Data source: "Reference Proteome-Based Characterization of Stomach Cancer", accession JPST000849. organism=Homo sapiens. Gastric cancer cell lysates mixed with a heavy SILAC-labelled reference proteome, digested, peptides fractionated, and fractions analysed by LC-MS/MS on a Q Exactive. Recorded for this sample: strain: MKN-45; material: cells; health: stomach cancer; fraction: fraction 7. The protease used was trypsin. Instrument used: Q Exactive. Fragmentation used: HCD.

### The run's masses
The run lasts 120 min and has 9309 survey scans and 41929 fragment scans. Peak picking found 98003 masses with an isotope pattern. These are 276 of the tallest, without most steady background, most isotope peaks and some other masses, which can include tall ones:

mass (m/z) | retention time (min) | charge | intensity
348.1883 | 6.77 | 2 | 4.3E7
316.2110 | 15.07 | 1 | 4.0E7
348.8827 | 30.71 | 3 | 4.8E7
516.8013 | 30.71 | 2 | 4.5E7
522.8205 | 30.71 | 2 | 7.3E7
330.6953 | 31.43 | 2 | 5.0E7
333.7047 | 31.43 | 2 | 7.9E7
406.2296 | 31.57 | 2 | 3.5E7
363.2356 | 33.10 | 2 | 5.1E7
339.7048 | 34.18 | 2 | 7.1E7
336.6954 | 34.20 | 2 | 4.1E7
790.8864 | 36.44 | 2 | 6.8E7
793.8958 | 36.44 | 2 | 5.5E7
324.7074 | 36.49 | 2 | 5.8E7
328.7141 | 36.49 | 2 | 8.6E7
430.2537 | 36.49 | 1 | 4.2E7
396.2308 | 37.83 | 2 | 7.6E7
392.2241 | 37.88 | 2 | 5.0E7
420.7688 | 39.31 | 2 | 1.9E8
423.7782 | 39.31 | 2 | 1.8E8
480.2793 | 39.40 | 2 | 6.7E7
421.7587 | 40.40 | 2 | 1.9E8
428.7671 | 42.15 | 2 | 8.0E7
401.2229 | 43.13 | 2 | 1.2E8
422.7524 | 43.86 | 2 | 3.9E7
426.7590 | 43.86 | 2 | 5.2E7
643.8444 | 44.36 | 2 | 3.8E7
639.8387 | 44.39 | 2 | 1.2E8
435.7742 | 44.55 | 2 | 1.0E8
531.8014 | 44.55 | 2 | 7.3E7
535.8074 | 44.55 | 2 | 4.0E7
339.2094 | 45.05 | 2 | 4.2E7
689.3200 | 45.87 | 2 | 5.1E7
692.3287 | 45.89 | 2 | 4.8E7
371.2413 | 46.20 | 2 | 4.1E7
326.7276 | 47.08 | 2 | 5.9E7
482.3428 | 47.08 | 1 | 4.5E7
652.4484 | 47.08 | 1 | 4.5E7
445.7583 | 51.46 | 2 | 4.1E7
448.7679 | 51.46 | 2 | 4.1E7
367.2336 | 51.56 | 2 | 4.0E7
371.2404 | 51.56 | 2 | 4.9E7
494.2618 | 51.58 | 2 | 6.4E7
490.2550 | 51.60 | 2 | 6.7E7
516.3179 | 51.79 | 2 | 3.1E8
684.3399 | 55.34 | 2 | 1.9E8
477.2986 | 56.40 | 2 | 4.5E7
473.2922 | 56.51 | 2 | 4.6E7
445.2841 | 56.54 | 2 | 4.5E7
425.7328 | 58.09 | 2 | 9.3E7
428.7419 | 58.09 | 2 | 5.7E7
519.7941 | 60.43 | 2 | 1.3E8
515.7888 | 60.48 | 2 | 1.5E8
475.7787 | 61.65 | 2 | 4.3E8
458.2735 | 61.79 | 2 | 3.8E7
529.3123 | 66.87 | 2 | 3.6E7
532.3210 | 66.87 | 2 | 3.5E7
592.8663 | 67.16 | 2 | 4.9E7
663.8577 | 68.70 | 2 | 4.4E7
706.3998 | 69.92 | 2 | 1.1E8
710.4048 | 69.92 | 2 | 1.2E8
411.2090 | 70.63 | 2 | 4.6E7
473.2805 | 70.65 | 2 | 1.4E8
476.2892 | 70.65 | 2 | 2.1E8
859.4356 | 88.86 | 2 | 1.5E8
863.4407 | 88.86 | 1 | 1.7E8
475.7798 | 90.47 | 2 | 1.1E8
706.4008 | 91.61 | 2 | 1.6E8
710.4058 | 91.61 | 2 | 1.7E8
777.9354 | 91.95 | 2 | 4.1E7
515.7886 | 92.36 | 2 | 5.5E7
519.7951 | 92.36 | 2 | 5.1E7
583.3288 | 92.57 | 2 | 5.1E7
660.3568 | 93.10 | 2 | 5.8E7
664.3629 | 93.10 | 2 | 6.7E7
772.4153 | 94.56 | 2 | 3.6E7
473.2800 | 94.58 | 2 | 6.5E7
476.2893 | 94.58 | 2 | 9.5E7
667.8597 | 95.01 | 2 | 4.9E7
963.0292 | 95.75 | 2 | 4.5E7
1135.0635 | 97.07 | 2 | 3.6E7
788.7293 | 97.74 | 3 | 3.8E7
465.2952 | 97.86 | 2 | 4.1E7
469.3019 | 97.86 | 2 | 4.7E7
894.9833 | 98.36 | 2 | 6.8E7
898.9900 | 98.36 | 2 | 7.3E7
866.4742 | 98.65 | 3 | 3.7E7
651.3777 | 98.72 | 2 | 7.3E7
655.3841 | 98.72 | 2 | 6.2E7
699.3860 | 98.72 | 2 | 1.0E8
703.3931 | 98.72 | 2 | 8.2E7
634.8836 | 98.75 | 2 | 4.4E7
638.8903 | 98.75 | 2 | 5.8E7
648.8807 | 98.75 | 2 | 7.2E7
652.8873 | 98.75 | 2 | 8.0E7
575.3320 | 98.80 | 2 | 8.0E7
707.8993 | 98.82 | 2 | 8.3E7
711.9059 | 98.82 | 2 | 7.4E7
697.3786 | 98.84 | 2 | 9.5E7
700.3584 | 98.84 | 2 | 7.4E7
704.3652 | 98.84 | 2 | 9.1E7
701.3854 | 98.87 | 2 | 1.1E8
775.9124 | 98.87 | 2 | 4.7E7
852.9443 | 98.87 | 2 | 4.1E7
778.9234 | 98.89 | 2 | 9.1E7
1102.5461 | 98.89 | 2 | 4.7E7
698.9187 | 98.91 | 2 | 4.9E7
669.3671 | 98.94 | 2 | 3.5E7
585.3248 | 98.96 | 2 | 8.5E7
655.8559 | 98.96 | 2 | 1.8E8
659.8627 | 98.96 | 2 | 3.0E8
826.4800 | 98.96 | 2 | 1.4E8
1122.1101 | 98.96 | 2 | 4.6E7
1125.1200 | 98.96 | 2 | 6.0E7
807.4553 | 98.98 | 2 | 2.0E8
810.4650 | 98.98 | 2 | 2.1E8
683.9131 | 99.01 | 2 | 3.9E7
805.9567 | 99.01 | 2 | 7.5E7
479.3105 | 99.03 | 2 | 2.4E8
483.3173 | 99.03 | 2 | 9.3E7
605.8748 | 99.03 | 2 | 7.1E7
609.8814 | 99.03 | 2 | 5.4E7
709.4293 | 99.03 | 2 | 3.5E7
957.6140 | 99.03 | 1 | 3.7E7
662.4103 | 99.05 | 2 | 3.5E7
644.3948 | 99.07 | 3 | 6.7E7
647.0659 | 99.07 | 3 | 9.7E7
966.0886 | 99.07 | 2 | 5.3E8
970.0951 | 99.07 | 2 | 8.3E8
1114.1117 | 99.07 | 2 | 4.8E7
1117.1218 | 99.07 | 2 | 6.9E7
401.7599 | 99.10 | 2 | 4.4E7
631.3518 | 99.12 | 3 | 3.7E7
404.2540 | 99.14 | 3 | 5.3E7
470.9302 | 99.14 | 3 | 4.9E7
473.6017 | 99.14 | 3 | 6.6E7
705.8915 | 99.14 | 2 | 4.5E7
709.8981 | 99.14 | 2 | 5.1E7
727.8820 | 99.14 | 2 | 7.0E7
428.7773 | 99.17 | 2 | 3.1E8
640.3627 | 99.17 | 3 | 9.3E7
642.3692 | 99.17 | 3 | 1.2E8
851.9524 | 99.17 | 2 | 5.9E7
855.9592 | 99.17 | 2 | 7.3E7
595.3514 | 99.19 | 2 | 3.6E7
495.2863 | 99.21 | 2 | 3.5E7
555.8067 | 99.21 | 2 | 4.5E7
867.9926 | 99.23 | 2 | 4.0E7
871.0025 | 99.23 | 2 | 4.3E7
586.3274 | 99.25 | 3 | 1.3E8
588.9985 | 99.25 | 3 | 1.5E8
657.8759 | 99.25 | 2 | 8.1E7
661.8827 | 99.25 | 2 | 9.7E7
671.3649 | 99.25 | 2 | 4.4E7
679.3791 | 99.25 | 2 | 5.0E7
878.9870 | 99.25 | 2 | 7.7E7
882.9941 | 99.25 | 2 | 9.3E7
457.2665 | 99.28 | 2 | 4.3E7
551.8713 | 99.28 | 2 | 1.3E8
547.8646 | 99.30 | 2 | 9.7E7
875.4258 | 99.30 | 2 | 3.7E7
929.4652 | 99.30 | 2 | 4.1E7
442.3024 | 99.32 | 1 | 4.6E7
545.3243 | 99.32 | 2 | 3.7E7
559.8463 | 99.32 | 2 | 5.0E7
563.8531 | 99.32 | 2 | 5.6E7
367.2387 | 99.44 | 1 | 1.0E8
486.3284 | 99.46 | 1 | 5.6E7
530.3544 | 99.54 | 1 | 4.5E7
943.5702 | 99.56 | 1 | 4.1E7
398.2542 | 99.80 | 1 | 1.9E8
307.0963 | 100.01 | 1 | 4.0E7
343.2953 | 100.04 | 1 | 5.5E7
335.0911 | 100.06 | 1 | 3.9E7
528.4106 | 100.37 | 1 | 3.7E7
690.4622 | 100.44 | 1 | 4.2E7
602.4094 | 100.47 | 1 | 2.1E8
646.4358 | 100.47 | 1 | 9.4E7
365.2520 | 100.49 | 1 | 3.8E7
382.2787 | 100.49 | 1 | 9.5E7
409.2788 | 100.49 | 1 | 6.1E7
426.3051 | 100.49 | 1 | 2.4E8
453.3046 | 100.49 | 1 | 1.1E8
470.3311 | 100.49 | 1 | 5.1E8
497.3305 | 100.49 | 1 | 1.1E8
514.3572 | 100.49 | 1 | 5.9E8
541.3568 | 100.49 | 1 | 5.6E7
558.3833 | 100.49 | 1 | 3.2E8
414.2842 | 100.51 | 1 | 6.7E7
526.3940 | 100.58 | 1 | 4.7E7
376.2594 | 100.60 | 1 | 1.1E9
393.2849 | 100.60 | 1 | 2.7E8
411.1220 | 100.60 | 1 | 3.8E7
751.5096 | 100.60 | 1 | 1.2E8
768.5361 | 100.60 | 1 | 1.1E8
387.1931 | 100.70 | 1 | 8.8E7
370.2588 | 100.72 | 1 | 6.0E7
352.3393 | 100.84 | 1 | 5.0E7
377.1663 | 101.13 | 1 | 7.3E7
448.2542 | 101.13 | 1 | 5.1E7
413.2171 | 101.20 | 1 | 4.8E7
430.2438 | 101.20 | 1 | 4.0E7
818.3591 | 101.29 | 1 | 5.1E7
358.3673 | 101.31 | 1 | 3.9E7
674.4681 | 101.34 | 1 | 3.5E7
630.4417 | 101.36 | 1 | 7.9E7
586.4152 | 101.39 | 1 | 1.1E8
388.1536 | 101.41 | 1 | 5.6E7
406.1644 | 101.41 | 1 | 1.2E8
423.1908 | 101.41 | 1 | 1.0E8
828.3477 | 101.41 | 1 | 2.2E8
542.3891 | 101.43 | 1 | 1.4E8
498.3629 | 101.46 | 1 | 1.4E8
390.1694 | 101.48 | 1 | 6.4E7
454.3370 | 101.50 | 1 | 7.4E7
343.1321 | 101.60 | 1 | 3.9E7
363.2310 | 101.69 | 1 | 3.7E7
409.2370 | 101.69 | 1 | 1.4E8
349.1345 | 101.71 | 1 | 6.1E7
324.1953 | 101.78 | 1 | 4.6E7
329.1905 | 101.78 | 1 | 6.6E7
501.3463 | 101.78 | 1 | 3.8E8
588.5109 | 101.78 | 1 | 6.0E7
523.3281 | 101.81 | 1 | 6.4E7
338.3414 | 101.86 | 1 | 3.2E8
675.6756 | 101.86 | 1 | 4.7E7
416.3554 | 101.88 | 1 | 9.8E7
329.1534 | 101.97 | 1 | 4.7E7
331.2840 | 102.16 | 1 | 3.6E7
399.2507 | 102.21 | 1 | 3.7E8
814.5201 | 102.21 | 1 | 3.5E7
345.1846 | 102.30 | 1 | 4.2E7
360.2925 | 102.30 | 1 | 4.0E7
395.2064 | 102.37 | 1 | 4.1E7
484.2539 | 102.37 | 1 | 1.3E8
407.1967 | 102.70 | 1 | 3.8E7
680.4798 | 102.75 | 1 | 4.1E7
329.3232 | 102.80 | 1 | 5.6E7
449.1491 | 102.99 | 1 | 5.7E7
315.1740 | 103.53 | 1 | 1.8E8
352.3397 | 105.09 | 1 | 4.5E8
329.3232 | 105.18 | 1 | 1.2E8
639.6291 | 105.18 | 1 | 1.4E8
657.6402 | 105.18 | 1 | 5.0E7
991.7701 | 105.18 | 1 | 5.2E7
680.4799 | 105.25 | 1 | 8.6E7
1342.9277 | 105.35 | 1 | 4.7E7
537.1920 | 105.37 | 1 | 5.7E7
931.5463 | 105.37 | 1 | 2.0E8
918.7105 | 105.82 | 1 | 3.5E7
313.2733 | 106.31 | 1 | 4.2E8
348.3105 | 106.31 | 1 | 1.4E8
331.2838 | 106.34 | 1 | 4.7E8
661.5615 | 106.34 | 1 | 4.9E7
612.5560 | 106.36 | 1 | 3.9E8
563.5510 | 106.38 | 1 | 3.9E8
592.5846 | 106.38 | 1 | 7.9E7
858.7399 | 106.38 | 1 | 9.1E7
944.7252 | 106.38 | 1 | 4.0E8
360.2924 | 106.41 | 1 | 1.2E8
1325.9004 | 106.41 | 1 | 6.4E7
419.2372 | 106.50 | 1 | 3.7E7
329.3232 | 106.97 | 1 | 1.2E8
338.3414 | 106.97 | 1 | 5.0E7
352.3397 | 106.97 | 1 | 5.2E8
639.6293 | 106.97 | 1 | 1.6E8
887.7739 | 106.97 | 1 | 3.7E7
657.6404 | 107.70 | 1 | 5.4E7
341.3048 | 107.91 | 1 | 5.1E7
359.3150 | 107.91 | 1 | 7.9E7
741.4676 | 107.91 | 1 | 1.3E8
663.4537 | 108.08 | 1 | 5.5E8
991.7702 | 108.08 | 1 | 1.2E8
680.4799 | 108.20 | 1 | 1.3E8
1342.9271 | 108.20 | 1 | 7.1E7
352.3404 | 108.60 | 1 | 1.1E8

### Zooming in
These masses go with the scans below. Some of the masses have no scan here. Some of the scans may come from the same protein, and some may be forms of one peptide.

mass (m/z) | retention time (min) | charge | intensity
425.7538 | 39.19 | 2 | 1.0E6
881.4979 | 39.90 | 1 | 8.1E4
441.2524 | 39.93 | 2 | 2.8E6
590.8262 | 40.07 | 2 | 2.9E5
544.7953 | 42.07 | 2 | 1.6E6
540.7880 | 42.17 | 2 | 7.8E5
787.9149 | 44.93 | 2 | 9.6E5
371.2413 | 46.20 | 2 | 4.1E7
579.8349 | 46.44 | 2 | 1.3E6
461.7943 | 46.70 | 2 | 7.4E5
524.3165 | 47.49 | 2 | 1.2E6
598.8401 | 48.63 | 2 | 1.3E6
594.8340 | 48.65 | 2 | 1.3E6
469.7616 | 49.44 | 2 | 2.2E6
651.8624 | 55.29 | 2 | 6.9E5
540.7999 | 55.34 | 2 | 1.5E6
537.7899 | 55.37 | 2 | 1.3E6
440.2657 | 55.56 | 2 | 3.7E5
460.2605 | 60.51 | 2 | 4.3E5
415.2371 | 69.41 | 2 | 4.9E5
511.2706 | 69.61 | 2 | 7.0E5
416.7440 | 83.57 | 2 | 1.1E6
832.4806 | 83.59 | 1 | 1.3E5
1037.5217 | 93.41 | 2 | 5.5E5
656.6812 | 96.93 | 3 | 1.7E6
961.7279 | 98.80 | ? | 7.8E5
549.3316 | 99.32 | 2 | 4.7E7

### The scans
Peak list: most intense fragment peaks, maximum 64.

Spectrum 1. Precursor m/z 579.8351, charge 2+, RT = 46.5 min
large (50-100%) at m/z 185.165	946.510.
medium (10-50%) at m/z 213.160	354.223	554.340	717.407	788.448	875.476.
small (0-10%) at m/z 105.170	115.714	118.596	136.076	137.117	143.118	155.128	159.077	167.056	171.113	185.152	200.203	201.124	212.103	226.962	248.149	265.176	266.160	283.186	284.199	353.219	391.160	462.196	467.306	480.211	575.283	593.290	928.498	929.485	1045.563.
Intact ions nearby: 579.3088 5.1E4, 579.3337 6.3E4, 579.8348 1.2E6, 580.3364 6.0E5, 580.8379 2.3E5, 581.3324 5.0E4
Rank 1: LVASAYSIAQK(+8)
ID confidence: 99%
From: 3'(2'),5'-bisphosphate nucleotidase 1 (BPNT1, O95861)
Peaks accounted for:
- 155.128: y1 +K(+8)
- 283.186: y2 +Q
- 354.223: y3 +A
- 467.306: y4 +I
- 554.340: y5 +S
- 717.407: y6 +Y
- 788.448: y7 +A
- 875.476: y8 +S
- 946.510: y9 +A
- 1045.563: y10 +V
- 213.160: b2 +LV
- 284.199: b3 +A
- 137.117: y1-H2O
- 265.176: y2-H2O
- 266.160: y2-NH3
- 928.498: y9-H2O
- 929.485: y9-NH3
- 353.219: b4-H2O
- 185.165: a2
- 143.118: VA-CO internal
- 159.077: AS internal
- 171.113: VA internal
- 201.124: SI internal
- 136.076: immonium Y

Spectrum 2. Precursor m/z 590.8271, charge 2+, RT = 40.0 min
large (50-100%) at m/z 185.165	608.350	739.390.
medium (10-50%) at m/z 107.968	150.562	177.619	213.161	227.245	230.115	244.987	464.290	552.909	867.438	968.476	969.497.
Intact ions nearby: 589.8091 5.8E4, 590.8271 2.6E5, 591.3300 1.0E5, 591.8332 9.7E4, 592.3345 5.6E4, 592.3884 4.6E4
Rank 1: VLTQMGSPSVR(+6)
ID confidence: 99%
From: Mothers against decapentaplegic homolog 2 (SMAD2, Q15796)
Peaks accounted for:
- 464.290: y4
- 608.350: y6 +GS
- 739.390: y7 +M
- 867.438: y8 +Q
- 968.476: y9 +T
- 213.161: b2 +VL
- 185.165: a2
- 230.115: TQ internal

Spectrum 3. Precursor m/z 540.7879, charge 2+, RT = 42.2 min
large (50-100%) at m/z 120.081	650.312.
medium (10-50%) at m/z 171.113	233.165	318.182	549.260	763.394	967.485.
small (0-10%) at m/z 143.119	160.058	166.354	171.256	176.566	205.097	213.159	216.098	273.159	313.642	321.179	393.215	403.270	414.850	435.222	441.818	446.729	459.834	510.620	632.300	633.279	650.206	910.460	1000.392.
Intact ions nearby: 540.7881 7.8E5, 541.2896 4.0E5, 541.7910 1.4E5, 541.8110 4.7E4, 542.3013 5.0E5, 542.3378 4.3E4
Rank 1: LGFITNNSSK
ID confidence: 99%
From: Glycerol-3-phosphate phosphatase (PGP, A6NDG6)
Peaks accounted for:
- 321.179: y3 +SSK
- 435.222: y4 +N
- 549.260: y5 +N
- 650.312: y6 +T
- 763.394: y7 +I
- 910.460: y8 +F
- 967.485: y9 +G
- 171.113: b2 +LG
- 318.182: b3 +F
- 632.300: y6-H2O
- 633.279: y6-NH3
- 446.729: y8-H2O++
- 143.119: a2
- 205.097: GF internal
- 216.098: TN internal
- 120.081: immonium F

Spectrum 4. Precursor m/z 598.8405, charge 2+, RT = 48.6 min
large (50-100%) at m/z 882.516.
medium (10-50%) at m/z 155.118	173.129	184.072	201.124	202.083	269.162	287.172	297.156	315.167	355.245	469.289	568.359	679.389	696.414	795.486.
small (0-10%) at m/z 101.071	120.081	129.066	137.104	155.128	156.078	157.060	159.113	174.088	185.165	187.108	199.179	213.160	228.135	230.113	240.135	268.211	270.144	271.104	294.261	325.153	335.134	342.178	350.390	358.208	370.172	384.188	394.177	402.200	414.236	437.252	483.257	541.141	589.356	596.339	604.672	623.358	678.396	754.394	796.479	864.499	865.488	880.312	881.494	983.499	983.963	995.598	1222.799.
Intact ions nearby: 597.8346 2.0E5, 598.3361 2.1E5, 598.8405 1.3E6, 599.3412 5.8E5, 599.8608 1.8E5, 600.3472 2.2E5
Rank 1: GGSISVQVNSIK(+8)
ID confidence: 99%
From: Nucleolar and coiled-body phosphoprotein 1 (NOLC1, Q14978)
Peaks accounted for:
- 155.128: y1 +K(+8)
- 268.211: y2 +I
- 355.245: y3 +S
- 469.289: y4 +N
- 568.359: y5 +V
- 696.414: y6 +Q
- 795.486: y7 +V
- 882.516: y8 +S
- 995.598: y9 +I
- 202.083: b3 +GGS
- 315.167: b4 +I
- 402.200: b5 +S
- 678.396: y6-H2O
- 679.389: y6-NH3
- 864.499: y8-H2O
- 865.488: y8-NH3
- 184.072: b3-H2O
- 297.156: b4-H2O
- 384.188: b5-H2O
- 483.257: b6-H2O
- 174.088: a3
- 287.172: a4
- 159.113: SV-CO internal
- 173.129: SI-CO internal
- 187.108: SV internal
- 201.124: SI internal
- 228.135: VQ internal
- 342.178: QVN internal
- 414.236: SVQV internal
- 101.071: immonium Q

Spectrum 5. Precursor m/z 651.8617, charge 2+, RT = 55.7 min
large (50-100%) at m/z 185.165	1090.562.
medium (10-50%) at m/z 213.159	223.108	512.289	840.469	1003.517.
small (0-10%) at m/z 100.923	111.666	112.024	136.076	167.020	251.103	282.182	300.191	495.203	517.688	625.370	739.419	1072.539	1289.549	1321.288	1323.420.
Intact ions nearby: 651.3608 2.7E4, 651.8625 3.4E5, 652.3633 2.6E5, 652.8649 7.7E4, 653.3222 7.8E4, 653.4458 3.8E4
Rank 1: LVSYTNLTQGAK(+8)
ID confidence: 99%
From: Solute carrier family 12 member 4 (SLC12A4, Q9UP95)
Peaks accounted for:
- 512.289: y5
- 625.370: y6 +L
- 739.419: y7 +N
- 840.469: y8 +T
- 1003.517: y9 +Y
- 1090.562: y10 +S
- 213.159: b2 +LV
- 300.191: b3 +S
- 1072.539: y10-H2O
- 282.182: b3-H2O
- 185.165: a2
- 223.108: SY-CO internal
- 251.103: SY internal
- 136.076: immonium Y

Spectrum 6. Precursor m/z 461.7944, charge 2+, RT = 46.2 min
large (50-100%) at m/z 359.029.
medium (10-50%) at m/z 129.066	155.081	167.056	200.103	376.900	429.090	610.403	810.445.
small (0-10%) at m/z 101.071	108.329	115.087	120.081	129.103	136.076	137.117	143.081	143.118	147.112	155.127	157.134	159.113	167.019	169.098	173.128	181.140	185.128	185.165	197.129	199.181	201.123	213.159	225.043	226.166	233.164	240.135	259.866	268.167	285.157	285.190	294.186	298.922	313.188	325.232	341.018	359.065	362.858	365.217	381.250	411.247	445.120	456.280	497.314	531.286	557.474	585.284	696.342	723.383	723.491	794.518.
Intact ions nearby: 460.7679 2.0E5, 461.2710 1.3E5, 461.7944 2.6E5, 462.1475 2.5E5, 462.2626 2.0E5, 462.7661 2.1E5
Rank 1: GAALITAVAK(+8)
ID confidence: 99%
From: Hexokinase HKDC1 (HKDC1, Q2TB90)
Peaks accounted for:
- 155.127: y1 +K(+8)
- 226.166: y2 +A
- 325.232: y3 +V
- 497.314: y5 +TA
- 610.403: y6 +I
- 723.491: y7 +L
- 794.518: y8 +A
- 129.066: b2 +GA
- 200.103: b3 +A
- 313.188: b4 +L
- 137.117: y1-H2O
- 101.071: a2

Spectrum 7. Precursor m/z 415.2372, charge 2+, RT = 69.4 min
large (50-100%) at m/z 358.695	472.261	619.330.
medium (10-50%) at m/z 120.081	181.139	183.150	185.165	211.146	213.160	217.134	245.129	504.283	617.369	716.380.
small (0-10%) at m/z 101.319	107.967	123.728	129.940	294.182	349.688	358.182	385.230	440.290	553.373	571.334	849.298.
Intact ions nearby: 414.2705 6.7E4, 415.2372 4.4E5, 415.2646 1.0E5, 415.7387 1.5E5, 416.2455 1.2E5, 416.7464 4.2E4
Rank 1: LPFSGFR(+6)
ID confidence: 99%
From: m7GpppX diphosphatase (DCPS, Q96C86)
Peaks accounted for:
- 181.139: y1 +R(+6)
- 385.230: y3 +GF
- 472.261: y4 +S
- 619.330: y5 +F
- 716.380: y6 +P
- 358.695: y6++
- 211.146: b2 +LP
- 349.688: y6-H2O++
- 183.150: a2
- 217.134: PF-CO internal
- 245.129: PF internal
- 120.081: immonium F

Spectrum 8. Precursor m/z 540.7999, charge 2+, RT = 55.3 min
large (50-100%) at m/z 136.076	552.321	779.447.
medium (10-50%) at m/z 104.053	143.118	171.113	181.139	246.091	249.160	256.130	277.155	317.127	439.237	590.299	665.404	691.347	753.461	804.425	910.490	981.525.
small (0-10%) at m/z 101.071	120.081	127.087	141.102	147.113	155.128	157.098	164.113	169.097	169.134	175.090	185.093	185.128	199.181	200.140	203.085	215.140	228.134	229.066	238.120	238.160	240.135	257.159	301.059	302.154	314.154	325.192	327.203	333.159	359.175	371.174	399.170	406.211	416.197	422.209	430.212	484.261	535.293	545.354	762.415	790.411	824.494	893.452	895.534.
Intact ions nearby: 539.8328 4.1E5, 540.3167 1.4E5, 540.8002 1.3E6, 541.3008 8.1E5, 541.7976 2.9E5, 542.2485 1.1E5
Rank 1: VAMNILNSGR(+6)
ID confidence: 99%
From: Complex I assembly factor ACAD9, mitochondrial (ACAD9, Q9H845)
Peaks accounted for:
- 181.139: y1 +R(+6)
- 238.160: y2 +G
- 325.192: y3 +S
- 439.237: y4 +N
- 552.321: y5 +L
- 665.404: y6 +I
- 779.447: y7 +N
- 910.490: y8 +M
- 981.525: y9 +A
- 171.113: b2 +VA
- 302.154: b3 +M
- 416.197: b4 +N
- 164.113: y1-NH3
- 422.209: y4-NH3
- 535.293: y5-NH3
- 762.415: y7-NH3
- 399.170: b4-NH3
- 143.118: a2
- 175.090: AM-CO internal
- 200.140: NI-CO internal
- 203.085: AM internal
- 228.134: NI internal
- 246.091: MN internal
- 317.127: AMN internal
- 359.175: MNI internal
- 430.212: AMNI internal
- 104.053: immonium M

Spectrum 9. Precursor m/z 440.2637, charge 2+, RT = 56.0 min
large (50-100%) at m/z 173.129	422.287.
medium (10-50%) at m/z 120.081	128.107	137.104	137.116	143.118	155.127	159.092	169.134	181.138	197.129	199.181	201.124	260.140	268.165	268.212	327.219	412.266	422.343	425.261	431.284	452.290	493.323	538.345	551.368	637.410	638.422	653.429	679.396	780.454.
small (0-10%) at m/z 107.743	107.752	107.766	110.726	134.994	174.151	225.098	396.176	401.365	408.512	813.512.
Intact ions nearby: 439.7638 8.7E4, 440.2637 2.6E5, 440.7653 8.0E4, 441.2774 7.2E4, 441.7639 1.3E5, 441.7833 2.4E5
Rank 1: VTWAPGLK(+8)
ID confidence: 99%
From: Integrator complex assembly factor WDR73 (WDR73, Q6P4I2)
Peaks accounted for:
- 155.127: y1 +K(+8)
- 268.212: y2 +L
- 422.287: y4 +PG
- 493.323: y5 +A
- 679.396: y6 +W
- 780.454: y7 +T
- 201.124: b2 +VT
- 137.116: y1-H2O
- 173.129: a2
- 268.165: PGL internal
- 159.092: immonium W

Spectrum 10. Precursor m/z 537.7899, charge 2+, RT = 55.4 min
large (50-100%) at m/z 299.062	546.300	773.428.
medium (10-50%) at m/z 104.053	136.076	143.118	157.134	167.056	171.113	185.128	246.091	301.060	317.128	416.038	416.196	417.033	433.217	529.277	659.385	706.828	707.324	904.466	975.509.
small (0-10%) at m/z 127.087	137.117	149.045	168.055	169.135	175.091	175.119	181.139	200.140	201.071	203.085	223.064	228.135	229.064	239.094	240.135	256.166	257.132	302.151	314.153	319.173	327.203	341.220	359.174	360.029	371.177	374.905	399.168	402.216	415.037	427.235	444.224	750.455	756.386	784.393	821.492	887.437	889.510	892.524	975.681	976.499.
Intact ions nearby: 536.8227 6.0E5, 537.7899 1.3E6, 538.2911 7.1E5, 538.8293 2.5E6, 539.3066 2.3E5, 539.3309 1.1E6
Compared with scan 8, this peptide measures about 6.02 Da lighter. Shared peaks include that scan's b2, b3 and b4. Moved by the same mass: scan 8's y1 to 175.119, y3 to 319.173, y4 to 433.217, y5 to 546.300, y6 to 659.385.
Rank 1: VAMNILNSGR
ID confidence: 99%
From: Complex I assembly factor ACAD9, mitochondrial (ACAD9, Q9H845)
Peaks accounted for:
- 175.119: y1 +R
- 319.173: y3 +SG
- 433.217: y4 +N
- 546.300: y5 +L
- 659.385: y6 +I
- 773.428: y7 +N
- 904.466: y8 +M
- 975.509: y9 +A
- 171.113: b2 +VA
- 302.151: b3 +M
- 416.196: b4 +N
- 529.277: b5 +I
- 887.437: y8-NH3
- 444.224: y8-NH3++
- 399.168: b4-NH3
- 143.118: a2
- 175.091: AM-CO internal
- 200.140: NI-CO internal
- 203.085: AM internal
- 228.135: NI internal
- 246.091: MN internal
- 317.128: AMN internal
- 341.220: NIL internal
- 359.174: MNI internal
- 104.053: immonium M

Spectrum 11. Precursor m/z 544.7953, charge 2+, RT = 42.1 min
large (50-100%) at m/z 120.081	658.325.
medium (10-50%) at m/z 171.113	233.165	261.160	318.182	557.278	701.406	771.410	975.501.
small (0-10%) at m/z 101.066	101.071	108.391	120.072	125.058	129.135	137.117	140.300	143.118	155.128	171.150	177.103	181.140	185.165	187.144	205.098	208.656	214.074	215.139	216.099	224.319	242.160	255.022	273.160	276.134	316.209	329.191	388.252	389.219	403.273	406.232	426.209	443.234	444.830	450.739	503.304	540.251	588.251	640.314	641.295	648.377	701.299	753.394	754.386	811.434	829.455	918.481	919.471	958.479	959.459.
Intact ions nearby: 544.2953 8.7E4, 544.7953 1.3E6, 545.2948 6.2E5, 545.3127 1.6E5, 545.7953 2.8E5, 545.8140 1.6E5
Relative to scan 3, the neutral mass is about 8.01 Da heavier. Shared peaks include that scan's b2 and b3. Shifted by that mass: that scan's y3 to 329.191, y4 to 443.234, y5 to 557.278, y6 to 658.325, y7 to 771.410.
Rank 1: LGFITNNSSK(+8)
ID confidence: 99%
From: Glycerol-3-phosphate phosphatase (PGP, A6NDG6)
Peaks accounted for:
- 155.128: y1 +K(+8)
- 242.160: y2 +S
- 329.191: y3 +S
- 443.234: y4 +N
- 557.278: y5 +N
- 658.325: y6 +T
- 771.410: y7 +I
- 918.481: y8 +F
- 975.501: y9 +G
- 171.113: b2 +LG
- 318.182: b3 +F
- 137.117: y1-H2O
- 426.209: y4-NH3
- 540.251: y5-NH3
- 640.314: y6-H2O
- 641.295: y6-NH3
- 753.394: y7-H2O
- 754.386: y7-NH3
- 450.739: y8-H2O++
- 958.479: y9-NH3
- 143.118: a2
- 177.103: GF-CO internal
- 187.144: IT-CO internal
- 205.098: GF internal
- 215.139: IT internal
- 216.099: TN internal
- 233.165: FI-CO internal
- 261.160: FI internal
- 120.081: immonium F

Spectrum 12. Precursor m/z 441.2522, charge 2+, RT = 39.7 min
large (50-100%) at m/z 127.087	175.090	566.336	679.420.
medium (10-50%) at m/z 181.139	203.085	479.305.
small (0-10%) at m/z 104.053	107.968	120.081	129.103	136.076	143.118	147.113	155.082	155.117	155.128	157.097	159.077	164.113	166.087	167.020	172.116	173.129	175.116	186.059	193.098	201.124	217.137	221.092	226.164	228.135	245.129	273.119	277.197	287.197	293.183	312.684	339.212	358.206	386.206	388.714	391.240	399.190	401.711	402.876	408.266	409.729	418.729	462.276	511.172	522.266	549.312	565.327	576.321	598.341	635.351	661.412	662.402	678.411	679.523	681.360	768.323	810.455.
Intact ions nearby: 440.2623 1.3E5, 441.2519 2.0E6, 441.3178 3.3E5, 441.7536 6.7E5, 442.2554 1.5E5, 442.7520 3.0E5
Rank 1: AMLSANIR(+6)
ID confidence: 99%
From: Clathrin heavy chain 1 (CLTC, Q00610) (or a close relative)
Peaks accounted for:
- 181.139: y1 +R(+6)
- 408.266: y3 +NI
- 479.305: y4 +A
- 566.336: y5 +S
- 679.420: y6 +L
- 810.455: y7 +M
- 203.085: b2 +AM
- 164.113: y1-NH3
- 277.197: y2-NH3
- 391.240: y3-NH3
- 462.276: y4-NH3
- 549.312: y5-NH3
- 661.412: y6-H2O
- 175.090: a2
- 159.077: SA internal
- 173.129: LS-CO internal
- 201.124: LS internal
- 228.135: NI internal
- 273.119: SAN internal
- 386.206: LSAN internal
- 104.053: immonium M

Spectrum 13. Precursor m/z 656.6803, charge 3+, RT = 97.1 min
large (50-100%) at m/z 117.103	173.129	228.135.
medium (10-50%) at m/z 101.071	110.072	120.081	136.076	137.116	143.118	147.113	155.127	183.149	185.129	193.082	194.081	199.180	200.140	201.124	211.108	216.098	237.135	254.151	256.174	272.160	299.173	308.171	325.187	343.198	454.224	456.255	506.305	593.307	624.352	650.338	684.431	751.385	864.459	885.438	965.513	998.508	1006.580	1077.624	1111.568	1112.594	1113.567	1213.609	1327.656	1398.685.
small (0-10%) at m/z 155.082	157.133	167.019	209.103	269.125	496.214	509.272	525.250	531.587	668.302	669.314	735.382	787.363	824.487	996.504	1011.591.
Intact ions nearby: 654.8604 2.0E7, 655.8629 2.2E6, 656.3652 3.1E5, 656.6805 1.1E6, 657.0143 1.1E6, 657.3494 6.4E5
Rank 1: VQASLAANTFTITGHAETK(+8)
ID confidence: 99%
From: Transcription factor BTF3 (BTF3, P20290)
Peaks accounted for:
- 155.127: y1 +K(+8)
- 256.174: y2 +T
- 456.255: y4 +AE
- 593.307: y5 +H
- 650.338: y6 +G
- 751.385: y7 +T
- 864.459: y8 +I
- 965.513: y9 +T
- 1112.594: y10 +F
- 1213.609: y11 +T
- 1327.656: y12 +N
- 1398.685: y13 +A
- 735.382: y14++ +A
- 228.135: b2 +VQ
- 299.173: b3 +A
- 137.116: y1-H2O
- 211.108: b2-NH3
- 200.140: a2
- 157.133: LA-CO internal
- 173.129: SL-CO internal
- 185.129: LA internal
- 201.124: SL internal
- 209.103: HA internal
- 216.098: NT internal
- 254.151: ASL-H2O internal
- 272.160: ASL internal
- 343.198: ASLA internal
- 101.071: immonium Q
- 110.072: immonium H
- 120.081: immonium F

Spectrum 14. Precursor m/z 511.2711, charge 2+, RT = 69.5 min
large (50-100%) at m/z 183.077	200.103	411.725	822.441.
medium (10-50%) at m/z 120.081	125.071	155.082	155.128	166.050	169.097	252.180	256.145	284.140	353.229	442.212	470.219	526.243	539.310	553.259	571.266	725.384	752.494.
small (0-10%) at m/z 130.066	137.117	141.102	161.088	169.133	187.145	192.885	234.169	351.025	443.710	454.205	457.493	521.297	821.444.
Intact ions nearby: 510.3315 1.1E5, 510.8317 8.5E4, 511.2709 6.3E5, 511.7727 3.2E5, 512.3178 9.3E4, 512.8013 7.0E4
Rank 1: AQPWWTPK(+8)
ID confidence: 99%
From: Aspartyl/asparaginyl beta-hydroxylase (ASPH, Q12797)
Peaks accounted for:
- 155.128: y1 +K(+8)
- 252.180: y2 +P
- 353.229: y3 +T
- 539.310: y4 +W
- 725.384: y5 +W
- 822.441: y6 +P
- 411.725: y6++
- 200.103: b2 +AQ
- 137.117: y1-H2O
- 234.169: y2-H2O
- 521.297: y4-H2O
- 183.077: b2-NH3
- 256.145: PW-CO internal
- 284.140: PW internal
- 470.219: PWW internal
- 571.266: PWWT internal

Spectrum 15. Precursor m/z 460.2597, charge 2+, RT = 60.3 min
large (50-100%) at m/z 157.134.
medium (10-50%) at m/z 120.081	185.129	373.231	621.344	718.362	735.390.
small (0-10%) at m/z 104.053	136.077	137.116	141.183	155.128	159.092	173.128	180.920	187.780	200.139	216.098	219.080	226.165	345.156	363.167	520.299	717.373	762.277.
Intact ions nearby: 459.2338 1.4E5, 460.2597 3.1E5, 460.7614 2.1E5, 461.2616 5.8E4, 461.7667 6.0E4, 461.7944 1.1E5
Rank 1: AINTFFAK(+8)
ID confidence: 99%
From: La-related protein 4 (LARP4, Q71RC2)
Peaks accounted for:
- 155.128: y1 +K(+8)
- 226.165: y2 +A
- 373.231: y3 +F
- 520.299: y4 +F
- 621.344: y5 +T
- 735.390: y6 +N
- 185.129: b2 +AI
- 137.116: y1-H2O
- 717.373: y6-H2O
- 718.362: y6-NH3
- 157.134: a2
- 216.098: NT internal
- 345.156: NTF-H2O internal
- 363.167: NTF internal
- 120.081: immonium F

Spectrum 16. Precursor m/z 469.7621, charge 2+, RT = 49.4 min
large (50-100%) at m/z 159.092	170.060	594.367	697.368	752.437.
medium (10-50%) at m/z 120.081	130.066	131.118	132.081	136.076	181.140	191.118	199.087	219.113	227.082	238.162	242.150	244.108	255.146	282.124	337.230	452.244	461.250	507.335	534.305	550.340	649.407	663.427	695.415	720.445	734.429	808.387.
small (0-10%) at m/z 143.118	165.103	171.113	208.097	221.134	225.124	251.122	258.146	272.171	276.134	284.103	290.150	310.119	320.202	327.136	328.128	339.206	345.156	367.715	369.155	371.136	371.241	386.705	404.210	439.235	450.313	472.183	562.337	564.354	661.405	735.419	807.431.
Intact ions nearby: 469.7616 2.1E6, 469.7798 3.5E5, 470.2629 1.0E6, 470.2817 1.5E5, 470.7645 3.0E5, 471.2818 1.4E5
Rank 1: WGTSGLVGR(+6)
ID confidence: 99%
From: Myoferlin (MYOF, Q9NZM1)
Peaks accounted for:
- 181.140: y1 +R(+6)
- 238.162: y2 +G
- 337.230: y3 +V
- 450.313: y4 +L
- 507.335: y5 +G
- 594.367: y6 +S
- 695.415: y7 +T
- 752.437: y8 +G
- 244.108: b2 +WG
- 345.156: b3 +T
- 221.134: y2-NH3
- 320.202: y3-NH3
- 339.206: y7-H2O++
- 734.429: y8-H2O
- 367.715: y8-H2O++
- 461.250: prec-NH3++
- 143.118: GL-CO internal
- 171.113: GL internal
- 258.146: SGL internal
- 159.092: immonium W

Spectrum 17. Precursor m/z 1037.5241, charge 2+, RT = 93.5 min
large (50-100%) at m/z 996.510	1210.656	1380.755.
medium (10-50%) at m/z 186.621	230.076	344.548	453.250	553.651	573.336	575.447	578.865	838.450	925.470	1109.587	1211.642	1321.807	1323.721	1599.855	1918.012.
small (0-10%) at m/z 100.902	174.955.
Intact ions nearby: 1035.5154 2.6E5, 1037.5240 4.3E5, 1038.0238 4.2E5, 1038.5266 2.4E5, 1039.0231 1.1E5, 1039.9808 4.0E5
Rank 1: LGNDFM(ox)GITLASSQAVSNAR(+6)
ID confidence: 90%
From: Glyoxalase domain-containing protein 4 (GLOD4, Q9HC38)
Peaks accounted for:
- 453.250: y4
- 838.450: y8
- 925.470: y9 +S
- 996.510: y10 +A
- 1109.587: y11 +L
- 1210.656: y12 +T
- 1323.721: y13 +I
- 1380.755: y14 +G
- 230.076: ND internal

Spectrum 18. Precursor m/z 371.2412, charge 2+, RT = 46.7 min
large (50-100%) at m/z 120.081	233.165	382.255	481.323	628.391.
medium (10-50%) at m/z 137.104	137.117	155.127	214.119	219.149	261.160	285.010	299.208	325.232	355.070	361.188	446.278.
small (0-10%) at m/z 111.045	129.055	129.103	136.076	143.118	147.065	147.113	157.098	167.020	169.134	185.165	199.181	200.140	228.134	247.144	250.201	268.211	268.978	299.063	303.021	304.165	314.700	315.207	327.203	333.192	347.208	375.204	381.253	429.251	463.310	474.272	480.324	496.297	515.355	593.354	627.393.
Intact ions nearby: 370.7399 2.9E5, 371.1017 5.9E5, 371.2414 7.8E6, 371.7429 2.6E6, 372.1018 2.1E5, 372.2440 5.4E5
Rank 1: LFVGGIK(+8)
ID confidence: 50%
Other candidates: IFVGGIK(+8) (30%); LFVGGLK(+8) (20%)
From: Heterogeneous nuclear ribonucleoproteins A2/B1 (HNRNPA2B1, P22626) (or a close relative)
Peaks accounted for (first sequence):
- 155.127: y1 +K(+8)
- 268.211: y2 +I
- 325.232: y3 +G
- 382.255: y4 +G
- 481.323: y5 +V
- 628.391: y6 +F
- 314.700: y6++
- 261.160: b2 +LF
- 474.272: b5 +VGG
- 137.117: y1-H2O
- 250.201: y2-H2O
- 233.165: a2
- 446.278: a5
- 129.103: VG-CO internal
- 157.098: VG internal
- 214.119: VGG internal
- 219.149: FV-CO internal
- 228.134: GGI internal
- 247.144: FV internal
- 304.165: FVG internal
- 327.203: VGGI internal
- 361.188: FVGG internal
- 120.081: immonium F

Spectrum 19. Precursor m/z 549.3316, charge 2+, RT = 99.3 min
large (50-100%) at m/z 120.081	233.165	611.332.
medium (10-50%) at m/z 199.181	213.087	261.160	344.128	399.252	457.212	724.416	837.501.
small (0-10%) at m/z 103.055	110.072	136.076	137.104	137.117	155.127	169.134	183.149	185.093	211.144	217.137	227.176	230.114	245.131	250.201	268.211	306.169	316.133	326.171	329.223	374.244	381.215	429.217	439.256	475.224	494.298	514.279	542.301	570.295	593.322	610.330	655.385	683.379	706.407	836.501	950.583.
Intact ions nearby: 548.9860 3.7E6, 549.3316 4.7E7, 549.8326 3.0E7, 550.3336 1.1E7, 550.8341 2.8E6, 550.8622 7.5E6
Rank 1: FLILPDMLK(+8)
ID confidence: 99%
From: Small nuclear ribonucleoprotein Sm D3 (SNRPD3, P62318)
Peaks accounted for:
- 155.127: y1 +K(+8)
- 268.211: y2 +L
- 399.252: y3 +M
- 514.279: y4 +D
- 611.332: y5 +P
- 306.169: y5++
- 724.416: y6 +L
- 837.501: y7 +I
- 950.583: y8 +L
- 261.160: b2 +FL
- 374.244: b3 +I
- 137.117: y1-H2O
- 250.201: y2-H2O
- 593.322: y5-H2O
- 706.407: y6-H2O
- 233.165: a2
- 183.149: LP-CO internal
- 185.093: PD-CO internal
- 199.181: LI-CO internal
- 211.144: LP internal
- 213.087: PD internal
- 217.137: ML-CO internal
- 227.176: LI internal
- 245.131: ML internal
- 326.171: LPD internal
- 344.128: PDM internal
- 439.256: ILPD internal
- 457.212: LPDM internal
- 120.081: immonium F

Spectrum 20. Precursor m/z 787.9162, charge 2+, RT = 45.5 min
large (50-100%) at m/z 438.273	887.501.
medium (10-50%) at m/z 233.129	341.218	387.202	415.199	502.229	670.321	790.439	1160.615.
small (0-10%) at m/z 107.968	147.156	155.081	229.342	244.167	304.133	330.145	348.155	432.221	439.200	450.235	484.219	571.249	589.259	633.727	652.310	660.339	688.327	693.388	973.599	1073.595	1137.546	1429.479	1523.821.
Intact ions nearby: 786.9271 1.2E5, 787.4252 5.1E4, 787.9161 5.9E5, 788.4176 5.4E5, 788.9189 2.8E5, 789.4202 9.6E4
Rank 1: PGPYSSVPPPSAPPPK
ID confidence: 99%
From: Nucleolar and coiled-body phosphoprotein 1 (NOLC1, Q14978)
Peaks accounted for:
- 244.167: y2 +PK
- 341.218: y3 +P
- 438.273: y4 +P
- 693.388: y7 +PSA
- 790.439: y8 +P
- 887.501: y9 +P
- 1073.595: y11 +SV
- 1160.615: y12 +S
- 155.081: b2 +PG
- 415.199: b4 +PY
- 502.229: b5 +S
- 589.259: b6 +S
- 688.327: b7 +V
- 1137.546: b12
- 484.219: b5-H2O
- 571.249: b6-H2O
- 670.321: b7-H2O
- 387.202: a4
- 330.145: PYS-H2O internal
- 348.155: PYS internal
- 450.235: PPPSA internal

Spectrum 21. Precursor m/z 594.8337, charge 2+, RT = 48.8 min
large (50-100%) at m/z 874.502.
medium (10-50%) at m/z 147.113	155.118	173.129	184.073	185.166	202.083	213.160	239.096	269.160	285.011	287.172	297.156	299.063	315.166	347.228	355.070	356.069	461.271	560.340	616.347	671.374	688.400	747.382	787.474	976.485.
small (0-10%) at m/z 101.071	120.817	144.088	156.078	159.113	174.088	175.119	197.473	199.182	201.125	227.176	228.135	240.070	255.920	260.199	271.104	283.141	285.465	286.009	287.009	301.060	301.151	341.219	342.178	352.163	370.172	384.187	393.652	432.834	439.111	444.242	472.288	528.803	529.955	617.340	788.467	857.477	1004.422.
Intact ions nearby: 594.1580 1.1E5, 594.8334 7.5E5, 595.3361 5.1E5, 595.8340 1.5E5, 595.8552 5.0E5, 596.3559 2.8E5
Compared with scan 4, this peptide measures about 8.01 Da lighter. Shared peaks include scan 4's b3 and b4. Moved by the same mass: that scan's y1 to 147.113, y2 to 260.199, y3 to 347.228, y4 to 461.271, y5 to 560.340.
Rank 1: GGSISVQVNSIK
ID confidence: 99%
From: Nucleolar and coiled-body phosphoprotein 1 (NOLC1, Q14978)
Peaks accounted for:
- 147.113: y1 +K
- 260.199: y2 +I
- 347.228: y3 +S
- 461.271: y4 +N
- 560.340: y5 +V
- 688.400: y6 +Q
- 787.474: y7 +V
- 874.502: y8 +S
- 202.083: b3 +GGS
- 315.166: b4 +I
- 444.242: y4-NH3
- 671.374: y6-NH3
- 857.477: y8-NH3
- 528.803: y10-H2O++
- 184.073: b3-H2O
- 297.156: b4-H2O
- 384.187: b5-H2O
- 174.088: a3
- 287.172: a4
- 173.129: SI-CO internal
- 201.125: SI internal
- 228.135: VQ internal
- 283.141: VNS-H2O internal
- 301.151: VNS internal
- 342.178: QVN internal
- 101.071: immonium Q

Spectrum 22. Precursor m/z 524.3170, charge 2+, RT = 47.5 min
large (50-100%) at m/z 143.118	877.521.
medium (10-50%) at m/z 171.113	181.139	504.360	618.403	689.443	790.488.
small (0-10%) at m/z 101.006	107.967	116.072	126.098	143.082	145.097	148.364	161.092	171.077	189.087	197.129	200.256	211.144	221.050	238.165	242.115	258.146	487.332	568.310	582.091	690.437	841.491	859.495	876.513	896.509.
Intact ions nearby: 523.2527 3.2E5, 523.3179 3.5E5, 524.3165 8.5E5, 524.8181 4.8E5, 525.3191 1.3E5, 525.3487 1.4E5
Rank 1: AVSTANPLLR(+6)
ID confidence: 99%
From: Partitioning defective 6 homolog beta (PARD6B, Q9BYG5)
Peaks accounted for:
- 181.139: y1 +R(+6)
- 504.360: y4 +PLL
- 618.403: y5 +N
- 689.443: y6 +A
- 790.488: y7 +T
- 877.521: y8 +S
- 171.113: b2 +AV
- 258.146: b3 +S
- 487.332: y4-NH3
- 143.118: a2
- 161.092: ST-CO internal
- 171.077: ST-H2O internal
- 189.087: ST internal
- 211.144: PL internal

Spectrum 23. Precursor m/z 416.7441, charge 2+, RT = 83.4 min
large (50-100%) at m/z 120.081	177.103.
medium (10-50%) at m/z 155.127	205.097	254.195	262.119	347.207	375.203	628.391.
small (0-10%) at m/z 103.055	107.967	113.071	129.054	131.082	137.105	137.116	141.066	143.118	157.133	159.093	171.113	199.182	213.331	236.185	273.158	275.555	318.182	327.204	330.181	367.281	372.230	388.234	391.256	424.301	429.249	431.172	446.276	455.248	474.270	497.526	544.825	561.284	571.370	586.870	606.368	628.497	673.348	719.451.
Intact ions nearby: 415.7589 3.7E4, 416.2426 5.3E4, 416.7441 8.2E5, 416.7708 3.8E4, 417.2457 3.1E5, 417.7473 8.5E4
Rank 1: GFGFGLVK(+8)
ID confidence: 99%
From: Non-selective voltage-gated ion channel VDAC2 (VDAC2, P45880)
Peaks accounted for:
- 155.127: y1 +K(+8)
- 254.195: y2 +V
- 367.281: y3 +L
- 424.301: y4 +G
- 571.370: y5 +F
- 628.391: y6 +G
- 388.234: y7++ +F
- 205.097: b2 +GF
- 262.119: b3 +G
- 137.116: y1-H2O
- 236.185: y2-H2O
- 561.284: b6-H2O
- 177.103: a2
- 143.118: GL-CO internal
- 171.113: GL internal
- 318.182: FGL internal
- 375.203: GFGL internal
- 120.081: immonium F

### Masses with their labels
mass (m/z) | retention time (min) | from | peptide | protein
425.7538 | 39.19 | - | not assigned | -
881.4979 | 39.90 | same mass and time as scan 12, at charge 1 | AMLSANIR(+6) | CLTC (or a close relative)
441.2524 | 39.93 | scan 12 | AMLSANIR(+6) | CLTC (or a close relative)
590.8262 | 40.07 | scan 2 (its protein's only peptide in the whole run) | VLTQMGSPSVR(+6) | SMAD2 (rests on one peptide)
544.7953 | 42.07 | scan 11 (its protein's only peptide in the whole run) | LGFITNNSSK(+8) | PGP (rests on one peptide)
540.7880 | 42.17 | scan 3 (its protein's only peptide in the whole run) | LGFITNNSSK | PGP (rests on one peptide)
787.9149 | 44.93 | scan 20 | PGPYSSVPPPSAPPPK | NOLC1
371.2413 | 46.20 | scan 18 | LFVGGIK(+8) (I or L uncertain) | HNRNPA2B1 (or a close relative)
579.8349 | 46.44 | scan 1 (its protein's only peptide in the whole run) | LVASAYSIAQK(+8) | BPNT1 (rests on one peptide)
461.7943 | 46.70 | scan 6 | GAALITAVAK(+8) | HKDC1
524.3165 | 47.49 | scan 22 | AVSTANPLLR(+6) | PARD6B
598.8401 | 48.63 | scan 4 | GGSISVQVNSIK(+8) | NOLC1
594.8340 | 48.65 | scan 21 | GGSISVQVNSIK | NOLC1
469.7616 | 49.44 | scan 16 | WGTSGLVGR(+6) | MYOF
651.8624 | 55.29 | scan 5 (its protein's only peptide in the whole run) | LVSYTNLTQGAK(+8) | SLC12A4 (rests on one peptide)
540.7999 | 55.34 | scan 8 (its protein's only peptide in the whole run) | VAMNILNSGR(+6) | ACAD9 (rests on one peptide)
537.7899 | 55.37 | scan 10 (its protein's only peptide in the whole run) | VAMNILNSGR | ACAD9 (rests on one peptide)
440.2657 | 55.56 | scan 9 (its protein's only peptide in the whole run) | VTWAPGLK(+8) | WDR73 (rests on one peptide)
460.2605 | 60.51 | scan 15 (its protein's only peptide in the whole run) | AINTFFAK(+8) | LARP4 (rests on one peptide)
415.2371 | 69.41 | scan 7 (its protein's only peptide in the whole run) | LPFSGFR(+6) | DCPS (rests on one peptide)
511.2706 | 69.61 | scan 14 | AQPWWTPK(+8) | ASPH
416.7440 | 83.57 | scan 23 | GFGFGLVK(+8) | VDAC2
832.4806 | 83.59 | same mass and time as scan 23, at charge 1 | GFGFGLVK(+8) | VDAC2
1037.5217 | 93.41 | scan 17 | LGNDFM(ox)GITLASSQAVSNAR(+6) | GLOD4
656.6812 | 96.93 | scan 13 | VQASLAANTFTITGHAETK(+8) | BTF3
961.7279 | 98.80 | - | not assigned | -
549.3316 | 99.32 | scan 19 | FLILPDMLK(+8) | SNRPD3

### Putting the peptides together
- Scans 4, 20 and 21: 2 peptides of Nucleolar and coiled-body phosphoprotein 1 (NOLC1, Q14978). These scans cover residues 286-301 and 684-695 of its 699 residues.